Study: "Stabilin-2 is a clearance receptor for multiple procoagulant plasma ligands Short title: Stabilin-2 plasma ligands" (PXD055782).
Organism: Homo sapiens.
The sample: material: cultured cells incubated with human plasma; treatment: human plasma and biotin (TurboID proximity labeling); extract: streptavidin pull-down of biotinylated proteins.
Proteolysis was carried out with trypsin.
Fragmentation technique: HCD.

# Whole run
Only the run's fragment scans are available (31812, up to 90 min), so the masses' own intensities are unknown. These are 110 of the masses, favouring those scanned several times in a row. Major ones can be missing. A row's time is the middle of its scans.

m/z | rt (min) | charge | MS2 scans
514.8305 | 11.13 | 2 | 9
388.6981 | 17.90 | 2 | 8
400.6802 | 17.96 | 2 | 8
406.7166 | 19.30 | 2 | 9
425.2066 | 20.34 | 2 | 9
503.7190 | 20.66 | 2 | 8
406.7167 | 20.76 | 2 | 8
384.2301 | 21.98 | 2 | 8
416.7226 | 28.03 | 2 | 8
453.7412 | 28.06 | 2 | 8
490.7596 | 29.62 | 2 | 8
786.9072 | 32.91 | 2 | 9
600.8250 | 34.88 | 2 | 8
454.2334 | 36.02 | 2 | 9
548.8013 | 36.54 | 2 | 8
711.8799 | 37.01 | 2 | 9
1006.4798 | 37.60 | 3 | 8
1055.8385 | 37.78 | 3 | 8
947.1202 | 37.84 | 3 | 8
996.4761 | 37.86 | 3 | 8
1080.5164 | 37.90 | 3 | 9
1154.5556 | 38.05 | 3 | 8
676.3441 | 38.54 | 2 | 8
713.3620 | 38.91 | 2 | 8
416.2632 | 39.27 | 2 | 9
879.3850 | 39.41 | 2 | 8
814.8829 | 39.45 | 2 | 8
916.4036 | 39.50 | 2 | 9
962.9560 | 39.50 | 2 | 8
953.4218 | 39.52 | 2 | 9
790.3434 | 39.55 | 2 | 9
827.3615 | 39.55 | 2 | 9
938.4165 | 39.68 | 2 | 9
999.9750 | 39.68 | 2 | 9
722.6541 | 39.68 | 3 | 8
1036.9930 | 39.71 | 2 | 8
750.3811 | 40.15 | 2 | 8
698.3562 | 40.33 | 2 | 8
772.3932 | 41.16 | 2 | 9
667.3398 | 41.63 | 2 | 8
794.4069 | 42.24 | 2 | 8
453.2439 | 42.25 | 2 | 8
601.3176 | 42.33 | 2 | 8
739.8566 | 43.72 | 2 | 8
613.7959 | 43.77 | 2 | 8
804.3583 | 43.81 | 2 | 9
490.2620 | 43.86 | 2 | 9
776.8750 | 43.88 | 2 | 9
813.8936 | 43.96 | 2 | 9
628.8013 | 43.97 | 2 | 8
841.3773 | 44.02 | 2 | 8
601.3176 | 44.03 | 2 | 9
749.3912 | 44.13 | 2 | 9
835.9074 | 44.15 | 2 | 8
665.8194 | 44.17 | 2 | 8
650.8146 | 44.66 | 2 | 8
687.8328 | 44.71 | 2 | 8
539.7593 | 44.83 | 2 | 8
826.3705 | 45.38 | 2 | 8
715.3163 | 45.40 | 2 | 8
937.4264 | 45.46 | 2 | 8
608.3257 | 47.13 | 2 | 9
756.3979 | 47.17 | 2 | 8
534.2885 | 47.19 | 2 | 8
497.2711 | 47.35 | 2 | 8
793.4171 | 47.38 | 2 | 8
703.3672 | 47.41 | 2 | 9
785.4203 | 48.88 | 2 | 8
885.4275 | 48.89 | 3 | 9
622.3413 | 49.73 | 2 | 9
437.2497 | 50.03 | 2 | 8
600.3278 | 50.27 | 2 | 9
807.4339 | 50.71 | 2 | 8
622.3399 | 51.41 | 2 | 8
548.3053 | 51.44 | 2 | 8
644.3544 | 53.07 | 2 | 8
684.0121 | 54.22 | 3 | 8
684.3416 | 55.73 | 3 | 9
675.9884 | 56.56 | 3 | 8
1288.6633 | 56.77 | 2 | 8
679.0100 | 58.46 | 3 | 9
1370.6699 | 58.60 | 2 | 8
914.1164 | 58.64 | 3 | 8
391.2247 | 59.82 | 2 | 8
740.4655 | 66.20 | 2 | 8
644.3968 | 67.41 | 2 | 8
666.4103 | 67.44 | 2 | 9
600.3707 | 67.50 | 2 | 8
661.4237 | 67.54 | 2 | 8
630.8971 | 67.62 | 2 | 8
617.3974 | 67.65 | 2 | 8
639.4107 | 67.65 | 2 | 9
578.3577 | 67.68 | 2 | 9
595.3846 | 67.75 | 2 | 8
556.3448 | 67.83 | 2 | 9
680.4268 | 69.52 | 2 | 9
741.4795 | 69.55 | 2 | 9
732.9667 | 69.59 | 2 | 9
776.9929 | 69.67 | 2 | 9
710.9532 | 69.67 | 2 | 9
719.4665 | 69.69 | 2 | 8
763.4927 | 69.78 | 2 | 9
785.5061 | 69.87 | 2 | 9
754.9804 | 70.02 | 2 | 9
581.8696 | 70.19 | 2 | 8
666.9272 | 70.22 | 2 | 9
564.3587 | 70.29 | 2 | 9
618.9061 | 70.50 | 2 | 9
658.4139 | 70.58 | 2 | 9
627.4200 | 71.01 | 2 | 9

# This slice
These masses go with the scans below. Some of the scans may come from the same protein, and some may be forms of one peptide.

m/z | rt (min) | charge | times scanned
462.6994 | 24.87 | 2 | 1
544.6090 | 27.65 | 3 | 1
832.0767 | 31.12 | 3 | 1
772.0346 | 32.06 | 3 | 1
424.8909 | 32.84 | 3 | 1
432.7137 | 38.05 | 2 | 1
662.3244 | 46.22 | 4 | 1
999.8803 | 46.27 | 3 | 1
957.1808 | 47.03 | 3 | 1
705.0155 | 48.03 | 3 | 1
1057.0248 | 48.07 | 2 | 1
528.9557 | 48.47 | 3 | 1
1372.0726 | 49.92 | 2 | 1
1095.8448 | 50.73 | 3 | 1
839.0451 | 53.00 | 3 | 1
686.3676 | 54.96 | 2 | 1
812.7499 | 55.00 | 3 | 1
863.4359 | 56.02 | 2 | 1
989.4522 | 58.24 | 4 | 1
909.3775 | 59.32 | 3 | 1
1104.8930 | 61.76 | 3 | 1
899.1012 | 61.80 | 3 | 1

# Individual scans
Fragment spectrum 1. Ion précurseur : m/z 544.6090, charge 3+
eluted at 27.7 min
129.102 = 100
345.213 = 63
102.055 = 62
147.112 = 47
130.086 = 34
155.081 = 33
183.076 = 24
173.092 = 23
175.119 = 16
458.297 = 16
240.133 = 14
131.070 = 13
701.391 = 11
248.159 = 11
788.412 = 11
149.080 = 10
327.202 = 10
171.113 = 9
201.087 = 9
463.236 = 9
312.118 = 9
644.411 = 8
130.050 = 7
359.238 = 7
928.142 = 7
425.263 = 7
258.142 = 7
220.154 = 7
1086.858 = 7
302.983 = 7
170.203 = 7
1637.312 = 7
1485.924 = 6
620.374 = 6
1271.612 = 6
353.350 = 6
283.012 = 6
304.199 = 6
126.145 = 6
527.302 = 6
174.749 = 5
Fragment annotation:
mz,ion
147.112,y1
248.159,y2
345.213,y3
458.297,y4
701.391,y6
788.412,y7
201.087,b2
129.102,y1-H2O
130.086,y1-NH3
327.202,y3-H2O
183.076,b2-H2O
312.118,b3-H2O
102.055,a1
173.092,a2
240.133,internal EK-H2O
258.142,internal EK
Candidate peptides:
- EAEEKEKSNEIPTK: 99%

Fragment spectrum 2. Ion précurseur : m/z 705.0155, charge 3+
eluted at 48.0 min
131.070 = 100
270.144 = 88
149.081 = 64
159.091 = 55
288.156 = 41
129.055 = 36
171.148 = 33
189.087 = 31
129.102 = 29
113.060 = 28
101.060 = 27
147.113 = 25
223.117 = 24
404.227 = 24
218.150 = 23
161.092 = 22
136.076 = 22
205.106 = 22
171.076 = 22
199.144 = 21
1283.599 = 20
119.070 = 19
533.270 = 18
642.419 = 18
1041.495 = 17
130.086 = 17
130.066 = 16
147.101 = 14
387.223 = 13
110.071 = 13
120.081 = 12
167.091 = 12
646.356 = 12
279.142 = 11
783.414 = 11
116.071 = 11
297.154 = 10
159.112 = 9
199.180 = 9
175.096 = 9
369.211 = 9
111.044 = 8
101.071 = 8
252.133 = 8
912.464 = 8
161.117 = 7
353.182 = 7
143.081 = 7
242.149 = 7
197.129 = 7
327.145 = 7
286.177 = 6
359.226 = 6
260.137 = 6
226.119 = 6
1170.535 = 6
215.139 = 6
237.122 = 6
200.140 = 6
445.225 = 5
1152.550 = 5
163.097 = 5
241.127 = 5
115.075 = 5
Fragment annotation:
mz,ion
147.113,y1
218.150,y2
404.227,y3
533.270,y4
646.356,y5
783.414,y6
912.464,y7
1041.495,y8
1283.599,y10
189.087,b2
288.156,b3
387.223,b4
129.102,y1-H2O
130.086,y1-NH3
200.140,y2-H2O
171.076,b2-H2O
270.144,b3-H2O
369.211,b4-H2O
161.092,a2
359.226,a4
171.148,internal VV-CO
199.144,internal VV
286.177,internal SVV
101.071,immonium Q
110.071,immonium H
159.091,immonium W
Candidate peptides:
- TSVVVGTWNQEEHIEWAK: 99%

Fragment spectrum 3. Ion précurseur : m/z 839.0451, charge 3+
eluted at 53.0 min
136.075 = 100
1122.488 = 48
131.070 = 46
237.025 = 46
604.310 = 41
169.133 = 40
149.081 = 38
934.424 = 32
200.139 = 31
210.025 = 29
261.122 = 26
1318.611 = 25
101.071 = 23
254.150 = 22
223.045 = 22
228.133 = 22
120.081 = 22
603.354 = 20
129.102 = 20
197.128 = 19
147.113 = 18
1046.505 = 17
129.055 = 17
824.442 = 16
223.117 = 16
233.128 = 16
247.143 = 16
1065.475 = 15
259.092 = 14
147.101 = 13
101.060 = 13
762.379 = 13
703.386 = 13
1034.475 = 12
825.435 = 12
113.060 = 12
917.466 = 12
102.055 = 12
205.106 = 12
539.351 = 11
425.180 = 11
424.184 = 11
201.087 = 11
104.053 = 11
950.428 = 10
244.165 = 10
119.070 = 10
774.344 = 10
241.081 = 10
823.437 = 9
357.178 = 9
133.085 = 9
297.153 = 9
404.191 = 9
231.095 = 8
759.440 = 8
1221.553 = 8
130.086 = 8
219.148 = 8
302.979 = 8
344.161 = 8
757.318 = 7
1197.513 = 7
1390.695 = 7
Fragment annotation:
mz,ion
147.113,y1
604.310,y5
762.379,y7
934.424,y9
1065.475,y10
1122.488,y11
1221.553,y12
1318.611,y13
228.133,b2
357.178,b3
774.344,b7
1197.513,b10
129.102,y1-H2O
130.086,y1-NH3
757.318,b7-NH3
200.139,a2
254.150,internal PVG
424.184,internal PYY
101.071,immonium Q
102.055,immonium E
104.053,immonium M
136.075,immonium Y
Candidate peptides:
- NIEGQMTPYYPVGMGN[Deamidated]GTPC[Carbamidomethyl]SLK: 98%

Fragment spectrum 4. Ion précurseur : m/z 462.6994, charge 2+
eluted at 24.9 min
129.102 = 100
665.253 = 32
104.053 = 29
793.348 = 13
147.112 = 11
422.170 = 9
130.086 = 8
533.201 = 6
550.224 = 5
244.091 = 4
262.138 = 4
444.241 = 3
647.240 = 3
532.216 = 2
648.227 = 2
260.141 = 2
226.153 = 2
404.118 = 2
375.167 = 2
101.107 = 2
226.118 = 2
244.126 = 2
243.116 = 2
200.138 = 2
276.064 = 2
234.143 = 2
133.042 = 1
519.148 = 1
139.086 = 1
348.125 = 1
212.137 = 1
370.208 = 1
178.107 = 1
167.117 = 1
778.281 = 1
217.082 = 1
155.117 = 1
Fragment annotation:
mz,ion
147.112,y1
262.138,y2
422.170,y3
550.224,y4
665.253,y5
793.348,y6
260.141,b2
375.167,b3
778.281,b6
129.102,y1-H2O
130.086,y1-NH3
244.126,y2-H2O
532.216,y4-H2O
533.201,y4-NH3
647.240,y5-H2O
648.227,y5-NH3
243.116,b2-NH3
244.091,internal DQ
276.064,internal C[Carbamidomethyl]D
519.148,internal DQC[Carbamidomethyl]D
101.107,immonium K
104.053,immonium M
133.042,immonium C(cam)
Candidate peptides:
- MKDQC[Carbamidomethyl]DK: 99%

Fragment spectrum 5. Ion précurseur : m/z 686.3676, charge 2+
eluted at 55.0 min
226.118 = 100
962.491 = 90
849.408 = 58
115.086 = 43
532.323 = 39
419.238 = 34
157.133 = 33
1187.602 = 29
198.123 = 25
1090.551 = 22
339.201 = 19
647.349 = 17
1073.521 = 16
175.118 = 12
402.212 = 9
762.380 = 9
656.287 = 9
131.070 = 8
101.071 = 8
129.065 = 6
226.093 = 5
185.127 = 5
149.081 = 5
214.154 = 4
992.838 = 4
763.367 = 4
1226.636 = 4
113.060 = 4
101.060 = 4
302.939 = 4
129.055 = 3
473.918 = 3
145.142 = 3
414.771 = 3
Fragment annotation:
mz,ion
175.118,y1
419.238,y3
532.323,y4
647.349,y5
762.380,y6
849.408,y7
962.491,y8
1090.551,y9
1187.602,y10
185.127,b2
402.212,y3-NH3
1073.521,y9-NH3
157.133,a2
198.123,internal PQ-CO
226.118,internal PQ
339.201,internal LPQ
656.287,internal PQLSDD
101.071,immonium Q
Candidate peptides:
- ALPQLSDDIPFR: 99%

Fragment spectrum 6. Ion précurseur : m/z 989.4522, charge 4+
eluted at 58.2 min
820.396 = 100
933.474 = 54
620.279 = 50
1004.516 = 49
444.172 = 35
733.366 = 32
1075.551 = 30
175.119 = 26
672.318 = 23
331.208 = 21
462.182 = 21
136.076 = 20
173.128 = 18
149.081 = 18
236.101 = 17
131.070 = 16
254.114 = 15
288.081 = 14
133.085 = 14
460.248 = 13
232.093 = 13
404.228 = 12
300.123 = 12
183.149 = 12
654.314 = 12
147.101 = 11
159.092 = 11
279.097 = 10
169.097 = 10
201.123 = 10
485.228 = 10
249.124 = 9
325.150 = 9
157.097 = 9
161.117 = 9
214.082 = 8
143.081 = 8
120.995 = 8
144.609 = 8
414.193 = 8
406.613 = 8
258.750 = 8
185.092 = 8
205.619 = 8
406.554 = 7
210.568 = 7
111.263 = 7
Fragment annotation:
mz,ion
175.119,y1
331.208,y3
460.248,y4
620.279,y5
733.366,y6
820.396,y7
933.474,y8
1004.516,y9
1075.551,y10
232.093,b3
462.182,b5
672.318,b7
214.082,b3-H2O
444.172,b5-H2O
654.314,b7-H2O
143.081,internal AA
157.097,internal GV
173.128,internal TV-CO
185.092,internal PS
201.123,internal TV
288.081,internal N[Deamidated]GD
136.076,immonium Y
Candidate peptides:
- SGSETPLPETDLAHC[Carbamidomethyl]FYSGTVN[Deamidated]GDPSSAAALSLC[Carbamidomethyl]EGVR picked at isotope +1: 75%
- SGSETPLPETDLAHC[Carbamidomethyl]FYSGTVNGDPSSAAALSLC[Carbamidomethyl]EGVR picked at isotope +2: 15%
A deamidated peptide is hard to tell from a heavier isotope of the unmodified one.

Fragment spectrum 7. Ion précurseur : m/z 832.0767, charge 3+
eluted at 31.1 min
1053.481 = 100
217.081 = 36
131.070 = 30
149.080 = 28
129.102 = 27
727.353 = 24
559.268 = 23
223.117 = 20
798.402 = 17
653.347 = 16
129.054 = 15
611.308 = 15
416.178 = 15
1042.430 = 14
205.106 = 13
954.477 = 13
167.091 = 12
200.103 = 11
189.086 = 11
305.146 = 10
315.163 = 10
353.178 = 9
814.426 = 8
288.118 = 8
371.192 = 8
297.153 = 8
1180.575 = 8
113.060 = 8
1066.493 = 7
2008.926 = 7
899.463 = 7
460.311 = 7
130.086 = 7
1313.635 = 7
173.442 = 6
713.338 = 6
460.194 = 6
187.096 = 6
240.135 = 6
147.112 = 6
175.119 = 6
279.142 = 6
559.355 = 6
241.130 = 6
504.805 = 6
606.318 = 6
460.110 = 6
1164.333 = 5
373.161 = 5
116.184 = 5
Fragment annotation:
mz,ion
147.112,y1
167.091,y3^2+
559.268,y5
727.353,y7
798.402,y8
954.477,y10
1180.575,y12
217.081,b2
288.118,b3
416.178,b4
1313.635,b13
129.102,y1-H2O
130.086,y1-NH3
315.163,y3-H2O
1066.493,y11-NH3
189.086,a2
240.135,internal APA
Candidate peptides:
- SEAQKPSEKAEAGPEGVAPAPEGEK picked at isotope +1: 90%

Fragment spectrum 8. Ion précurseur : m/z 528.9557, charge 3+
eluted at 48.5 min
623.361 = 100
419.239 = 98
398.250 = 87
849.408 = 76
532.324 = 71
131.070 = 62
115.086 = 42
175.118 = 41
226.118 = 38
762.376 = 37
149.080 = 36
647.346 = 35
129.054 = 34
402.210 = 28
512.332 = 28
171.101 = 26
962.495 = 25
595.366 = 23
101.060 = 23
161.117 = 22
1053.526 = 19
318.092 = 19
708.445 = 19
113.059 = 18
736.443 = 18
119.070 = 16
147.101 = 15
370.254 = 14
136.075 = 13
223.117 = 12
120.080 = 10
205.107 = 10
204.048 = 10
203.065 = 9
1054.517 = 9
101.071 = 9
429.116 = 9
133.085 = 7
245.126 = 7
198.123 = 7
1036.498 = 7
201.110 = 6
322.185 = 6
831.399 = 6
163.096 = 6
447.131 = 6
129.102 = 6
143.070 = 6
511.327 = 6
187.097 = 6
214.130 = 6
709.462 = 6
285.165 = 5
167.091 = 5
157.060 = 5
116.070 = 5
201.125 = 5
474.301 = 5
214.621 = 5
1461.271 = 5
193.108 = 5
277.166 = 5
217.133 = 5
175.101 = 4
Against scan 5, this peptide measures about 213.12 Da heavier. Recurring here: that scan's y1, y3, y4, y5, y6, y7 and y8. Moved by the same mass: scan 5's b2 to 398.250 (b4 here).
Fragment annotation:
mz,ion
175.118,y1
322.185,y2
419.239,y3
532.324,y4
647.346,y5
762.376,y6
849.408,y7
962.495,y8
214.130,b2
285.165,b3
398.250,b4
623.361,b6
736.443,b7
1053.526,b10
402.210,y3-NH3
831.399,y7-H2O
1036.498,b10-NH3
370.254,a4
595.366,a6
708.445,a7
198.123,internal PQ-CO
203.065,internal SD
217.133,internal PF-CO
226.118,internal PQ
245.126,internal PF
318.092,internal SDD
101.071,immonium Q
120.080,immonium F
Candidate peptides:
- GRALPQLSDDIPFR: 99%

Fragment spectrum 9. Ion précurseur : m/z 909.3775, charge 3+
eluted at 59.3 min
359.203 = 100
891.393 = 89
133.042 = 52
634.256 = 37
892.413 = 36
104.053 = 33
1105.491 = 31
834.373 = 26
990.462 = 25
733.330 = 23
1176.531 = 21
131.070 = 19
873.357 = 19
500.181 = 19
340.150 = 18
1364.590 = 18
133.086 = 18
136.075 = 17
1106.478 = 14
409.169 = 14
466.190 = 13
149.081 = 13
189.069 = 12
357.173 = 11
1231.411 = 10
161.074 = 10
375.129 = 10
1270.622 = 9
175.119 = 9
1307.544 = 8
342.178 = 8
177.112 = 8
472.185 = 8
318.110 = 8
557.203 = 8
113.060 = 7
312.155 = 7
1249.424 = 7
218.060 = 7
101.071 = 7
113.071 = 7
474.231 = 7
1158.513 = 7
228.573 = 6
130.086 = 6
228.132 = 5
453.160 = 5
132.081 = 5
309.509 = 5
Fragment annotation:
mz,ion
175.119,y1
359.203,y3
474.231,y4
634.256,y5
733.330,y6
834.373,y7
891.393,y8
990.462,y9
1105.491,y10
1176.531,y11
1364.590,y13
340.150,b3
500.181,b4
557.203,b5
1249.424,b11
342.178,y3-NH3
1158.513,y11-H2O
1231.411,b11-H2O
312.155,a3
472.185,a4
161.074,internal GM-CO
189.069,internal GM
218.060,internal C[Carbamidomethyl]G
318.110,internal MAD
101.071,immonium Q
104.053,immonium M
133.042,immonium C(cam)
Candidate peptides:
- [Gln->pyro-Glu]-QDLC[Carbamidomethyl]GSQTC[Carbamidomethyl]DTLGMADVGTVC[Carbamidomethyl]DPSR: 99%

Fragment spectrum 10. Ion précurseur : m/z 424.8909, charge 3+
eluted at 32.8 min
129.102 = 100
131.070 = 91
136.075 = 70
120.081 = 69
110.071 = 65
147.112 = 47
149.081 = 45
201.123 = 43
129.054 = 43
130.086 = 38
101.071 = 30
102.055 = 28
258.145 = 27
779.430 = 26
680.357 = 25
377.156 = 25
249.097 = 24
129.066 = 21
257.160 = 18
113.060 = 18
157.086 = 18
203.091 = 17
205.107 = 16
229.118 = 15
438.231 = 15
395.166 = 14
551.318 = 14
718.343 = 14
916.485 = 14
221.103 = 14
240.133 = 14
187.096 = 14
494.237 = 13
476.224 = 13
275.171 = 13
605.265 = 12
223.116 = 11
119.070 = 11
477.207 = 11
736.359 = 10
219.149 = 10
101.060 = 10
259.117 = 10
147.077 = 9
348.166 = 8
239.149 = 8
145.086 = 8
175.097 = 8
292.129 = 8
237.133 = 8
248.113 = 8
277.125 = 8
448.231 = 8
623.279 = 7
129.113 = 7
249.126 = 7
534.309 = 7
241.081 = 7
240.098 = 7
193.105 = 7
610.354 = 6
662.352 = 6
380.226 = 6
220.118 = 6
Fragment annotation:
mz,ion
147.112,y1
275.171,y2
438.231,y3
551.318,y4
680.357,y5
779.430,y6
916.485,y7
229.118,b2
494.237,b4
129.102,y1-H2O
130.086,y1-NH3
257.160,y2-H2O
258.145,y2-NH3
662.352,y5-H2O
476.224,b4-H2O
477.207,b4-NH3
201.123,a2
377.156,internal EQH-H2O
395.166,internal EQH
101.071,immonium Q
102.055,immonium E
110.071,immonium H
136.075,immonium Y
Candidate peptides:
- VEQHVELYQK: 99%

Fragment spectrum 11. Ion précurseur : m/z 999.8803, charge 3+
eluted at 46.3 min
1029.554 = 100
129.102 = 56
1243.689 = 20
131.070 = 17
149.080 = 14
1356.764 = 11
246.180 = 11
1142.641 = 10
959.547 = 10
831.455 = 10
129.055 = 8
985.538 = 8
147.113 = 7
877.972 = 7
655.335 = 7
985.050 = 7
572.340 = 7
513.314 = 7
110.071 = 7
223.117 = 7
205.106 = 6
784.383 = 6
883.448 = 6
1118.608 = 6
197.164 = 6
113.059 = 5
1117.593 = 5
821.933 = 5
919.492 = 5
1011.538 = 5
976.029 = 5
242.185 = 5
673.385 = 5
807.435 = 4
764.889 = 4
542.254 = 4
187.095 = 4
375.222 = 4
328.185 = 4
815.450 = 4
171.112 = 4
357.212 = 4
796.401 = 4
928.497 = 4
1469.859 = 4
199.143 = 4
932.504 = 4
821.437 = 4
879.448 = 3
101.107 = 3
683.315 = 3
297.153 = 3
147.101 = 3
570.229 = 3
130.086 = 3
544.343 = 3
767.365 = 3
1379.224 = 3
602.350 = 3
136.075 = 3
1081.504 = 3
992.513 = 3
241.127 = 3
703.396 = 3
Fragment annotation:
mz,ion
147.113,y1
246.180,y2
375.222,y3
602.350,y5
703.396,y6
932.504,y9
1029.554,y10
1142.641,y11
1243.689,y12
1356.764,y13
1469.859,y14
242.185,b2
572.340,b6
673.385,b7
831.455,b9
959.547,b10
764.889,b15^2+
821.437,b16^2+
877.972,b17^2+
928.497,b18^2+
985.050,b19^2+
129.102,y1-H2O
130.086,y1-NH3
357.212,y3-H2O
1011.538,y10-H2O
919.492,b18-H2O^2+
976.029,b19-H2O^2+
101.107,a1
544.343,a6
542.254,internal PTGATN
570.229,internal PGYHD
683.315,internal PGYHDI
110.071,immonium H
136.075,immonium Y
821.933,b16^2+ isotope
Candidate peptides:
- KISGSVTSAKPGYHDIITIPTGATNIEVK: 99%

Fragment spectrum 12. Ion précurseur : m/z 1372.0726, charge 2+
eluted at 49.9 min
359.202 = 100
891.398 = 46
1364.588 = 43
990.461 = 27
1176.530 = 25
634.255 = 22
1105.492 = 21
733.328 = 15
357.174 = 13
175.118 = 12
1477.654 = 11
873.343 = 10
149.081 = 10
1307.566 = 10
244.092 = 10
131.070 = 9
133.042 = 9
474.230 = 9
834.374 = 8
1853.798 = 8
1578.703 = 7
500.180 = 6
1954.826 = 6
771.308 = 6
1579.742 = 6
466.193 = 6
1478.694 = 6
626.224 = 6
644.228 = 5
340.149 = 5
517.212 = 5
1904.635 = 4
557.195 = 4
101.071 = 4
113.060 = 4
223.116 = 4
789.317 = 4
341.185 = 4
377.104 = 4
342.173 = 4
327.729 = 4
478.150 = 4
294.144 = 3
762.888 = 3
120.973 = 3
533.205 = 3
Against scan 9, this peptide measures about 17.02 Da heavier. The peaks in common include scan 9's y5, y6, y7, y8, y9, y10, y11 and y13. Shifted by that mass: scan 9's b3 to 357.174, b4 to 517.212.
Fragment annotation:
mz,ion
175.118,y1
359.202,y3
474.230,y4
634.255,y5
733.328,y6
834.374,y7
891.398,y8
990.461,y9
1105.492,y10
1176.530,y11
1307.566,y12
1364.588,y13
1477.654,y14
1578.703,y15
1853.798,y17
1954.826,y18
244.092,b2
357.174,b3
517.212,b4
789.317,b7
342.173,y3-NH3
340.149,b3-NH3
500.180,b4-NH3
557.195,b5-NH3
644.228,b6-NH3
771.308,b7-H2O
873.343,b8-NH3
101.071,a1
133.042,immonium C(cam)
Candidate peptides:
- QDLC[Carbamidomethyl]GSQTC[Carbamidomethyl]DTLGMADVGTVC[Carbamidomethyl]DPSR: 99%

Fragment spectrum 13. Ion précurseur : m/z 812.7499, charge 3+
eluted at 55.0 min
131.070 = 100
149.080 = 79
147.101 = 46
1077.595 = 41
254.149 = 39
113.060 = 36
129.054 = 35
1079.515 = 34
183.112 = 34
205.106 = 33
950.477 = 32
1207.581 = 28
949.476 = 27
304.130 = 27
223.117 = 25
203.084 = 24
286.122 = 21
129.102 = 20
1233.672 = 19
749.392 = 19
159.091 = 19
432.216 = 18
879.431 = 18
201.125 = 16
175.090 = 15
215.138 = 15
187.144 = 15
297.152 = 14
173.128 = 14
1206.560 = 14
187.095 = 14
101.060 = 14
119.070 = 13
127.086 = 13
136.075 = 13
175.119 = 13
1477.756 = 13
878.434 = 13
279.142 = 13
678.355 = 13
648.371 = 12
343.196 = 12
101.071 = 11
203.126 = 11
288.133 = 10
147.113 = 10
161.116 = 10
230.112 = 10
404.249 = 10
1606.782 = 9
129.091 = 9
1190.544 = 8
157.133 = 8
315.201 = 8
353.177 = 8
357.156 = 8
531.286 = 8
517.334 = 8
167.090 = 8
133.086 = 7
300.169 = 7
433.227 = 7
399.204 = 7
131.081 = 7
Fragment annotation:
mz,ion
147.113,y1
404.249,y3
517.334,y4
648.371,y5
1077.595,y10
1233.672,y12
1477.756,y14
1606.782,y15
201.125,b2
343.196,b4
531.286,b6
129.102,y1-H2O
183.112,b2-H2O
254.149,b3-H2O
173.128,a2
315.201,a4
230.112,internal SAA
159.091,immonium W
Candidate peptides:
- LSAASTWLEDEGVGATTVMLKEK: 99%

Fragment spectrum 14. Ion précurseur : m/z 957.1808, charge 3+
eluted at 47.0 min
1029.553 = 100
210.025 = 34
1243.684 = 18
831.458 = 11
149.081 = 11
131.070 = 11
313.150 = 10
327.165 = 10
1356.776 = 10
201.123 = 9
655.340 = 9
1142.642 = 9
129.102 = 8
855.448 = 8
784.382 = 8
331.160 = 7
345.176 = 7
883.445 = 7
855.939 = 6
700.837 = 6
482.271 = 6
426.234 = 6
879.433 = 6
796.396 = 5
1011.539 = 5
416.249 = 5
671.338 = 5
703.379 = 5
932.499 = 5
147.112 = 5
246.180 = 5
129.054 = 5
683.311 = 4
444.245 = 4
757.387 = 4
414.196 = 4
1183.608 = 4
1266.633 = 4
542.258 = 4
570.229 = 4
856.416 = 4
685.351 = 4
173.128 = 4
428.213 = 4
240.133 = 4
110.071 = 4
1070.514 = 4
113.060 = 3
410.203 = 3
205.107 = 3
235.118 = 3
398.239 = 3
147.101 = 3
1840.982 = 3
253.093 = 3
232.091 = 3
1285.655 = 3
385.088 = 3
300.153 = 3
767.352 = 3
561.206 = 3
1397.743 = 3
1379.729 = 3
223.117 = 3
Against scan 11, this peptide measures about 128.10 Da lighter. Recurring here: scan 11's y1, y2, y9, y10, y11, y12 and y13. Moved by the same mass, divided by the ion's charge: that scan's b6 to 444.245 (b5 here), b10 to 831.458 (b9 here), b15^2+ to 700.837 (b14^2+ here), b16^2+ to 757.387 (b15^2+ here).
Fragment annotation:
mz,ion
147.112,y1
246.180,y2
932.499,y9
1029.553,y10
1142.642,y11
1243.684,y12
1356.776,y13
201.123,b2
345.176,b4
444.245,b5
831.458,b9
1285.655,b13
700.837,b14^2+
757.387,b15^2+
1840.982,b18
129.102,y1-H2O
1011.539,y10-H2O
240.133,b3-H2O
327.165,b4-H2O
426.234,b5-H2O
685.351,b8-H2O
855.448,b17-H2O^2+
855.939,b17-NH3^2+
173.128,a2
416.249,a5
232.091,internal SGS
253.093,internal HD
331.160,internal SGSV
428.213,internal PTGAT
542.258,internal PTGATN
570.229,internal PGYHD
683.311,internal PGYHDI
110.071,immonium H
Candidate peptides:
- ISGSVTSAKPGYHDIITIPTGATNIEVK: 90%

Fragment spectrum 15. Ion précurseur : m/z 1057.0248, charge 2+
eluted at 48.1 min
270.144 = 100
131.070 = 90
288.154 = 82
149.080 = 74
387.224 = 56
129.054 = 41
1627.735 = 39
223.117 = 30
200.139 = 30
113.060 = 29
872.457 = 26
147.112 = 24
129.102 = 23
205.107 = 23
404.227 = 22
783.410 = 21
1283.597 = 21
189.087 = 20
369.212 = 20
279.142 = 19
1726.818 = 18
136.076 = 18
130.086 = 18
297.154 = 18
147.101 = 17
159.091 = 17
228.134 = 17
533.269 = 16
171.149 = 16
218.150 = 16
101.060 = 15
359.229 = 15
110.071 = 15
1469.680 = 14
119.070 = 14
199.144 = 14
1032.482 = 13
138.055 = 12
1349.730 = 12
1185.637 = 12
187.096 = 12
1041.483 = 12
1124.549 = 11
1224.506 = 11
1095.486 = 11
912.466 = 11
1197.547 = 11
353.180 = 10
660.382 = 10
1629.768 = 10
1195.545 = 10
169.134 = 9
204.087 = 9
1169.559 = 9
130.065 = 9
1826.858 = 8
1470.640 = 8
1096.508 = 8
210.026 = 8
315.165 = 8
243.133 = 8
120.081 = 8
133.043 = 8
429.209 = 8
The same neutral mass as scan 2, at another charge and at about the same time. The peaks in common include that scan's y1, y2, y3, y4, y6, y7, y8 and y10.
Fragment annotation:
mz,ion
147.112,y1
218.150,y2
404.227,y3
533.269,y4
783.410,y6
912.466,y7
1041.483,y8
1169.559,y9
1283.597,y10
1469.680,y11
1627.735,y13
1726.818,y14
189.087,b2
288.154,b3
387.224,b4
129.102,y1-H2O
130.086,y1-NH3
200.139,y2-H2O
270.144,b3-H2O
369.212,b4-H2O
359.229,a4
171.149,internal VV-CO
199.144,internal VV
243.133,internal IE
429.209,internal IEW
110.071,immonium H
159.091,immonium W
Candidate peptides:
- TSVVVGTWNQEEHIEWAK: 99%

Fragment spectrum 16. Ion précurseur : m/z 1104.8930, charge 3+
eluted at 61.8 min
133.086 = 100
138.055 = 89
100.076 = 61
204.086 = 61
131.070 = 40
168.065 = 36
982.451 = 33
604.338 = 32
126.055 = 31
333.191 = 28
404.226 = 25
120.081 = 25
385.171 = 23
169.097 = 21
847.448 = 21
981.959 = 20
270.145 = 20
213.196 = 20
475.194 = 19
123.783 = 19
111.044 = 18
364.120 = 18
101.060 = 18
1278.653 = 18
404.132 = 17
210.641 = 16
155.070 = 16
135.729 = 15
Fragment annotation: no ion series assigned
Candidate peptides: no peptide assigned

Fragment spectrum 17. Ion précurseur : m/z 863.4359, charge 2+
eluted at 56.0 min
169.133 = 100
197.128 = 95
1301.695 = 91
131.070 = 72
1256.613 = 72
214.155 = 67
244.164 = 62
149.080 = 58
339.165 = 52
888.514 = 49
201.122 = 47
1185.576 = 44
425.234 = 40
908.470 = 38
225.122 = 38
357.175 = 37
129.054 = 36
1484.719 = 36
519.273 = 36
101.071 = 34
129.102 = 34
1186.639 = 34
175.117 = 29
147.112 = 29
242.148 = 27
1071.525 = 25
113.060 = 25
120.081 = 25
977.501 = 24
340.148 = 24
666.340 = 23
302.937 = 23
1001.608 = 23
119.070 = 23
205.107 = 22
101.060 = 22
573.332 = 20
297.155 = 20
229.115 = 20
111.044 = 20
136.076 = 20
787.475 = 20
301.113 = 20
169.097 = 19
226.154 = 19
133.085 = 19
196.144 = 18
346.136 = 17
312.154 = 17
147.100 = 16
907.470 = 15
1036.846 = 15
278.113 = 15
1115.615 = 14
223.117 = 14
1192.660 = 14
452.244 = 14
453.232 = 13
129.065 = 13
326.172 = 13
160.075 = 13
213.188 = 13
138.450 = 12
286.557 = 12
Fragment annotation:
mz,ion
147.112,y1
244.164,y2
519.273,y5
666.340,y6
908.470,y8
1071.525,y9
1185.576,y10
1256.613,y11
1484.719,y13
242.148,b2
357.175,b3
129.102,y1-H2O
226.154,y2-H2O
225.122,b2-NH3
339.165,b3-H2O
340.148,b3-NH3
452.244,b4-H2O
453.232,b4-NH3
101.071,a1
214.155,a2
120.081,immonium F
136.076,immonium Y
Candidate peptides:
- QLDIANYELFSSTPK: 99%

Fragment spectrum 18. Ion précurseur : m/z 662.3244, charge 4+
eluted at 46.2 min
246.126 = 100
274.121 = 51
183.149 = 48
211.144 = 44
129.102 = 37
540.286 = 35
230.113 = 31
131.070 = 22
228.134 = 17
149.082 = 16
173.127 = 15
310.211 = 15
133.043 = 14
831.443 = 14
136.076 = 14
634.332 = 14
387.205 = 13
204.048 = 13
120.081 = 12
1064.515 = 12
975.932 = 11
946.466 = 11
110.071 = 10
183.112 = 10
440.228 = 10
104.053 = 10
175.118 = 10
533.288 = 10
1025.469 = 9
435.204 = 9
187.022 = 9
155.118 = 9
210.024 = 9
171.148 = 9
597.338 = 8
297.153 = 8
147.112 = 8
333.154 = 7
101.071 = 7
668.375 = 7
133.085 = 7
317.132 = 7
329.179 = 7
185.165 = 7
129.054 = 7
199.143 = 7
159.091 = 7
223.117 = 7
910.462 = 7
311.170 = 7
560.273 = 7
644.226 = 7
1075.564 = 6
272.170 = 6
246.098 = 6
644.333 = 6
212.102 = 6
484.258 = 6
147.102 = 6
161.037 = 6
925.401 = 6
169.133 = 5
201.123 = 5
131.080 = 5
Fragment annotation:
mz,ion
175.118,y1
272.170,y2
540.286,y5
668.375,y6
831.443,y7
946.466,y8
925.401,y16^2+
975.932,y17^2+
1025.469,y18^2+
274.121,b2
387.205,b3
484.258,b4
597.338,b5
133.043,a1
246.126,a2
310.211,internal PLV
136.076,immonium Y
Candidate peptides:
- C[Carbamidomethyl]ILPLVTSGDEEEEKDYKGPNPR: 99%

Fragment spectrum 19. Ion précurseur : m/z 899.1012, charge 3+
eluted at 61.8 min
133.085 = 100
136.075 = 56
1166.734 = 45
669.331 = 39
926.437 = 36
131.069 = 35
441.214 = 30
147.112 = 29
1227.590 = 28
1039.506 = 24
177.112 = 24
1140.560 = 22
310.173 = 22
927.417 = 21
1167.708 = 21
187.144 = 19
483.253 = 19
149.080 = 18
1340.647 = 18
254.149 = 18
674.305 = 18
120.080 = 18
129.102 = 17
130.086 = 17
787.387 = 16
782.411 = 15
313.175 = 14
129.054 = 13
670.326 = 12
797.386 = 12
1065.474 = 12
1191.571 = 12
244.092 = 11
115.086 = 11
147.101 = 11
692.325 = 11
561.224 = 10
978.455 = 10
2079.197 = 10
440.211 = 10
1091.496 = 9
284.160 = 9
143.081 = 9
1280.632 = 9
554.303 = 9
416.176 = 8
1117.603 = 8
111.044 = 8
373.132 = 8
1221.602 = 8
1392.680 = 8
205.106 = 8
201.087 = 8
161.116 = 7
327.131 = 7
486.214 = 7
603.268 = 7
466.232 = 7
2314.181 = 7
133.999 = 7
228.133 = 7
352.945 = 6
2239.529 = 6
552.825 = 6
Fragment annotation:
mz,ion
147.112,y1
310.173,y2
441.214,y3
554.303,y4
669.331,y5
797.386,y6
926.437,y7
1039.506,y8
1140.560,y9
1227.590,y10
143.081,b2
416.176,b5
692.325,b7
1091.496,b11
129.102,y1-H2O
130.086,y1-NH3
561.224,b6-H2O
674.305,b7-H2O
787.387,b8-H2O
115.086,a2
244.092,internal ADG
373.132,internal EQD
486.214,internal LEQD
136.075,immonium Y
Candidate peptides:
- AADGTYILNGDYTLSTLEQDIMYK: 99%

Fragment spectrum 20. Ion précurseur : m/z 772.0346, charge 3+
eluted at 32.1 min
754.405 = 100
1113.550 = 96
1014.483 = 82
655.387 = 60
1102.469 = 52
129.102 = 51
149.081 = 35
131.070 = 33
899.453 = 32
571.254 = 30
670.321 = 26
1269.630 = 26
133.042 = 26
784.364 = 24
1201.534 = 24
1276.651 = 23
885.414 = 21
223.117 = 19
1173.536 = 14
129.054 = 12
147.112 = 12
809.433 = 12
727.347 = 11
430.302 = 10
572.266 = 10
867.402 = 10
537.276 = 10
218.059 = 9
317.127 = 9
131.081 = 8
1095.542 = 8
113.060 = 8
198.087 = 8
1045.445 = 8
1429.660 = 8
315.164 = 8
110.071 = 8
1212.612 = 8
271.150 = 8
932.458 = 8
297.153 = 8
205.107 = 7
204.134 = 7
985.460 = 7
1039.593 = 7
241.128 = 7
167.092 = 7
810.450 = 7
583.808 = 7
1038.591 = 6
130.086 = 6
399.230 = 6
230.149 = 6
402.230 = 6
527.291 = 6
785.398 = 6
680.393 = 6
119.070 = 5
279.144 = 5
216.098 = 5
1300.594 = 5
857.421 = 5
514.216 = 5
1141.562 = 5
Fragment annotation:
mz,ion
147.112,y1
204.134,y2
402.230,y4
655.387,y6
899.453,y8
1014.483,y9
1113.550,y10
1212.612,y11
1269.630,y12
1429.660,y13
271.150,b2
571.254,b5
670.321,b6
727.347,b7
784.364,b8
885.414,b9
1045.445,b10
1102.469,b11
1201.534,b12
1300.594,b13
129.102,y1-H2O
130.086,y1-NH3
1095.542,y10-H2O
867.402,b9-H2O
514.216,b10-H2O^2+
857.421,a9
1173.536,a12
198.087,internal GGT-H2O
216.098,internal GGT
218.059,internal C[Carbamidomethyl]G
315.164,internal VGGT
317.127,internal C[Carbamidomethyl]GV
133.042,immonium C(cam)
Candidate peptides:
- NRQGDVGGTC[Carbamidomethyl]GVVDDEPRPTGK: 99%

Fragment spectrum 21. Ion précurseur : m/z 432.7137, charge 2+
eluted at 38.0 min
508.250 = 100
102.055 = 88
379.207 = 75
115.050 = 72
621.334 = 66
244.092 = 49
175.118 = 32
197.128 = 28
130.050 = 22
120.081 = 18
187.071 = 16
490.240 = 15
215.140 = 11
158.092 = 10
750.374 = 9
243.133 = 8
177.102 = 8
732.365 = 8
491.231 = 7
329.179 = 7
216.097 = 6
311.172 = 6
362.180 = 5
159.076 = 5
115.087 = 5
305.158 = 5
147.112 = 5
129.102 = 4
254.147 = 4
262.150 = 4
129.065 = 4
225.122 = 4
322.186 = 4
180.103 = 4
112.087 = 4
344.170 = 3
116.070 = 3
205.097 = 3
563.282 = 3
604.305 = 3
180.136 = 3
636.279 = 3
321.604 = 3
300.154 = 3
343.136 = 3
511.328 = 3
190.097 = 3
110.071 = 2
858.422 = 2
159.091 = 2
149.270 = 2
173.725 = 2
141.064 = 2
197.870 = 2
Fragment annotation:
mz,ion
175.118,y1
322.186,y2
379.207,y3
508.250,y4
621.334,y5
311.172,y5^2+
750.374,y6
115.050,b2
244.092,b3
158.092,y1-NH3
305.158,y2-NH3
362.180,y3-NH3
490.240,y4-H2O
604.305,y5-NH3
732.365,y6-H2O
216.097,a3
159.076,internal GE-CO
177.102,internal GF-CO
187.071,internal GE
205.097,internal GF
215.140,internal EI-CO
225.122,internal EI-H2O
243.133,internal EI
300.154,internal GEI
102.055,immonium E
112.087,immonium R-NH3
120.081,immonium F
Candidate peptides:
- GGEIEGFR: 99%

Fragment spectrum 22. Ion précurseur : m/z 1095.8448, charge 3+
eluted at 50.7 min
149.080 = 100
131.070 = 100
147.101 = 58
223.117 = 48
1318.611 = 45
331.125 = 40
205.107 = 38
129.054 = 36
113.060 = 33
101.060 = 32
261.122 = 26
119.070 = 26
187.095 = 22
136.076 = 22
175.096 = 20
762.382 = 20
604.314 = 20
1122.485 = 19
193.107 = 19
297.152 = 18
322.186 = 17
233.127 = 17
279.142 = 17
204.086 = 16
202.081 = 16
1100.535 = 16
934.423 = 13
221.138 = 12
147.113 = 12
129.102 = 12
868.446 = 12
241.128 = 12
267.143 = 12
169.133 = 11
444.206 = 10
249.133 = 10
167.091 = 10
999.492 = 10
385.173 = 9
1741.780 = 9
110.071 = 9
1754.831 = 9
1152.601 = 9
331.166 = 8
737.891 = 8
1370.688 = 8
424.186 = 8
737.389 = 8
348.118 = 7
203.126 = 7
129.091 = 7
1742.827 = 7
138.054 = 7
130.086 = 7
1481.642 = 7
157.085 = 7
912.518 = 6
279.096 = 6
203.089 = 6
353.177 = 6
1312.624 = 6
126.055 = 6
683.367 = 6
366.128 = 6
Fragment annotation:
mz,ion
147.113,y1
604.314,y5
353.177,y6^2+
762.382,y7
934.423,y9
1122.485,y11
1318.611,y13
1741.780,y16
202.081,b2
331.125,b3
444.206,b4
129.102,y1-H2O
130.086,y1-NH3
424.186,internal PYY
683.367,internal PTKNIE
136.076,immonium Y
Candidate peptides:
- SNEIPTKNIEGQMTPYYPVGMGN[Deamidated]GTPC[Carbamidomethyl]SLK picked at isotope +1: 80%

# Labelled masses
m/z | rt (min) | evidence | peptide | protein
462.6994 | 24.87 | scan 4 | MKDQC[Carbamidomethyl]DK | CLU
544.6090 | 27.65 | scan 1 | EAEEKEKSNEIPTK | ERLEC1
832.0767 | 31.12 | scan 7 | SEAQKPSEKAEAGPEGVAPAPEGEK picked at isotope +1 | HYOU1
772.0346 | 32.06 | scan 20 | NRQGDVGGTC[Carbamidomethyl]GVVDDEPRPTGK | ADAMTS1
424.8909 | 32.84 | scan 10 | VEQHVELYQK | TGFB1
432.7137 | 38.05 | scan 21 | GGEIEGFR | TGFB1
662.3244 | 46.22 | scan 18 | C[Carbamidomethyl]ILPLVTSGDEEEEKDYKGPNPR | ERLEC1
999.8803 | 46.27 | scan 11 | KISGSVTSAKPGYHDIITIPTGATNIEVK | ADAMTS1
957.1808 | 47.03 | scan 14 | ISGSVTSAKPGYHDIITIPTGATNIEVK | ADAMTS1
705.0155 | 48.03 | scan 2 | TSVVVGTWNQEEHIEWAK | ERLEC1
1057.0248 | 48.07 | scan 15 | TSVVVGTWNQEEHIEWAK | ERLEC1
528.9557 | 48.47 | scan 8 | GRALPQLSDDIPFR | ERLEC1
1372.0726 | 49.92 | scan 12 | QDLC[Carbamidomethyl]GSQTC[Carbamidomethyl]DTLGMADVGTVC[Carbamidomethyl]DPSR | ADAMTS1
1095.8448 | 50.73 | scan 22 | SNEIPTKNIEGQMTPYYPVGMGN[Deamidated]GTPC[Carbamidomethyl]SLK picked at isotope +1 (uncertain) | ERLEC1, if the peptide is right
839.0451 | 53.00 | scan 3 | NIEGQMTPYYPVGMGN[Deamidated]GTPC[Carbamidomethyl]SLK | ERLEC1
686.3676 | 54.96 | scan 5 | ALPQLSDDIPFR | ERLEC1
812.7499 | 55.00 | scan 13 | LSAASTWLEDEGVGATTVMLKEK | HYOU1
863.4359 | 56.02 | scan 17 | QLDIANYELFSSTPK | SUCO
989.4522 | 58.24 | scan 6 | SGSETPLPETDLAHC[Carbamidomethyl]FYSGTVN[Deamidated]GDPSSAAALSLC[Carbamidomethyl]EGVR picked at isotope +1 (uncertain) | ADAMTS1
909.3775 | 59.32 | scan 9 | [Gln->pyro-Glu]-QDLC[Carbamidomethyl]GSQTC[Carbamidomethyl]DTLGMADVGTVC[Carbamidomethyl]DPSR | ADAMTS1
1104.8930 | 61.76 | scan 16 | unassigned | -
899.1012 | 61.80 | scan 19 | AADGTYILNGDYTLSTLEQDIMYK | ADAMTS1

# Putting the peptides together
- Scans 1, 2, 3, 5, 8, 15 and 18: 6 peptides of Endoplasmic reticulum lectin 1 (ERLEC1, Q96DZ1). These scans cover residues 31-44, 79-101, 166-202 and 374-391 of its 483 residues. Scan 22 may belong here too.
- Scans 6, 9, 11, 12, 14, 19 and 20: 6 peptides of A disintegrin and metalloproteinase with thrombospondin motifs 1 (ADAMTS1, Q9UHI8). These scans cover residues 109-146, 189-210, 359-383, 726-754 and 772-795 of its 967 residues.
- Scans 7 and 13: 2 peptides of Hypoxia up-regulated protein 1 (HYOU1, Q9Y4L1). These scans cover residues 661-685 and 775-797 of its 999 residues.
- Scans 10 and 21: 2 peptides of Transforming growth factor beta-1 proprotein (TGFB1, P01137). These scans cover residues 164-173 and 211-218 of its 390 residues.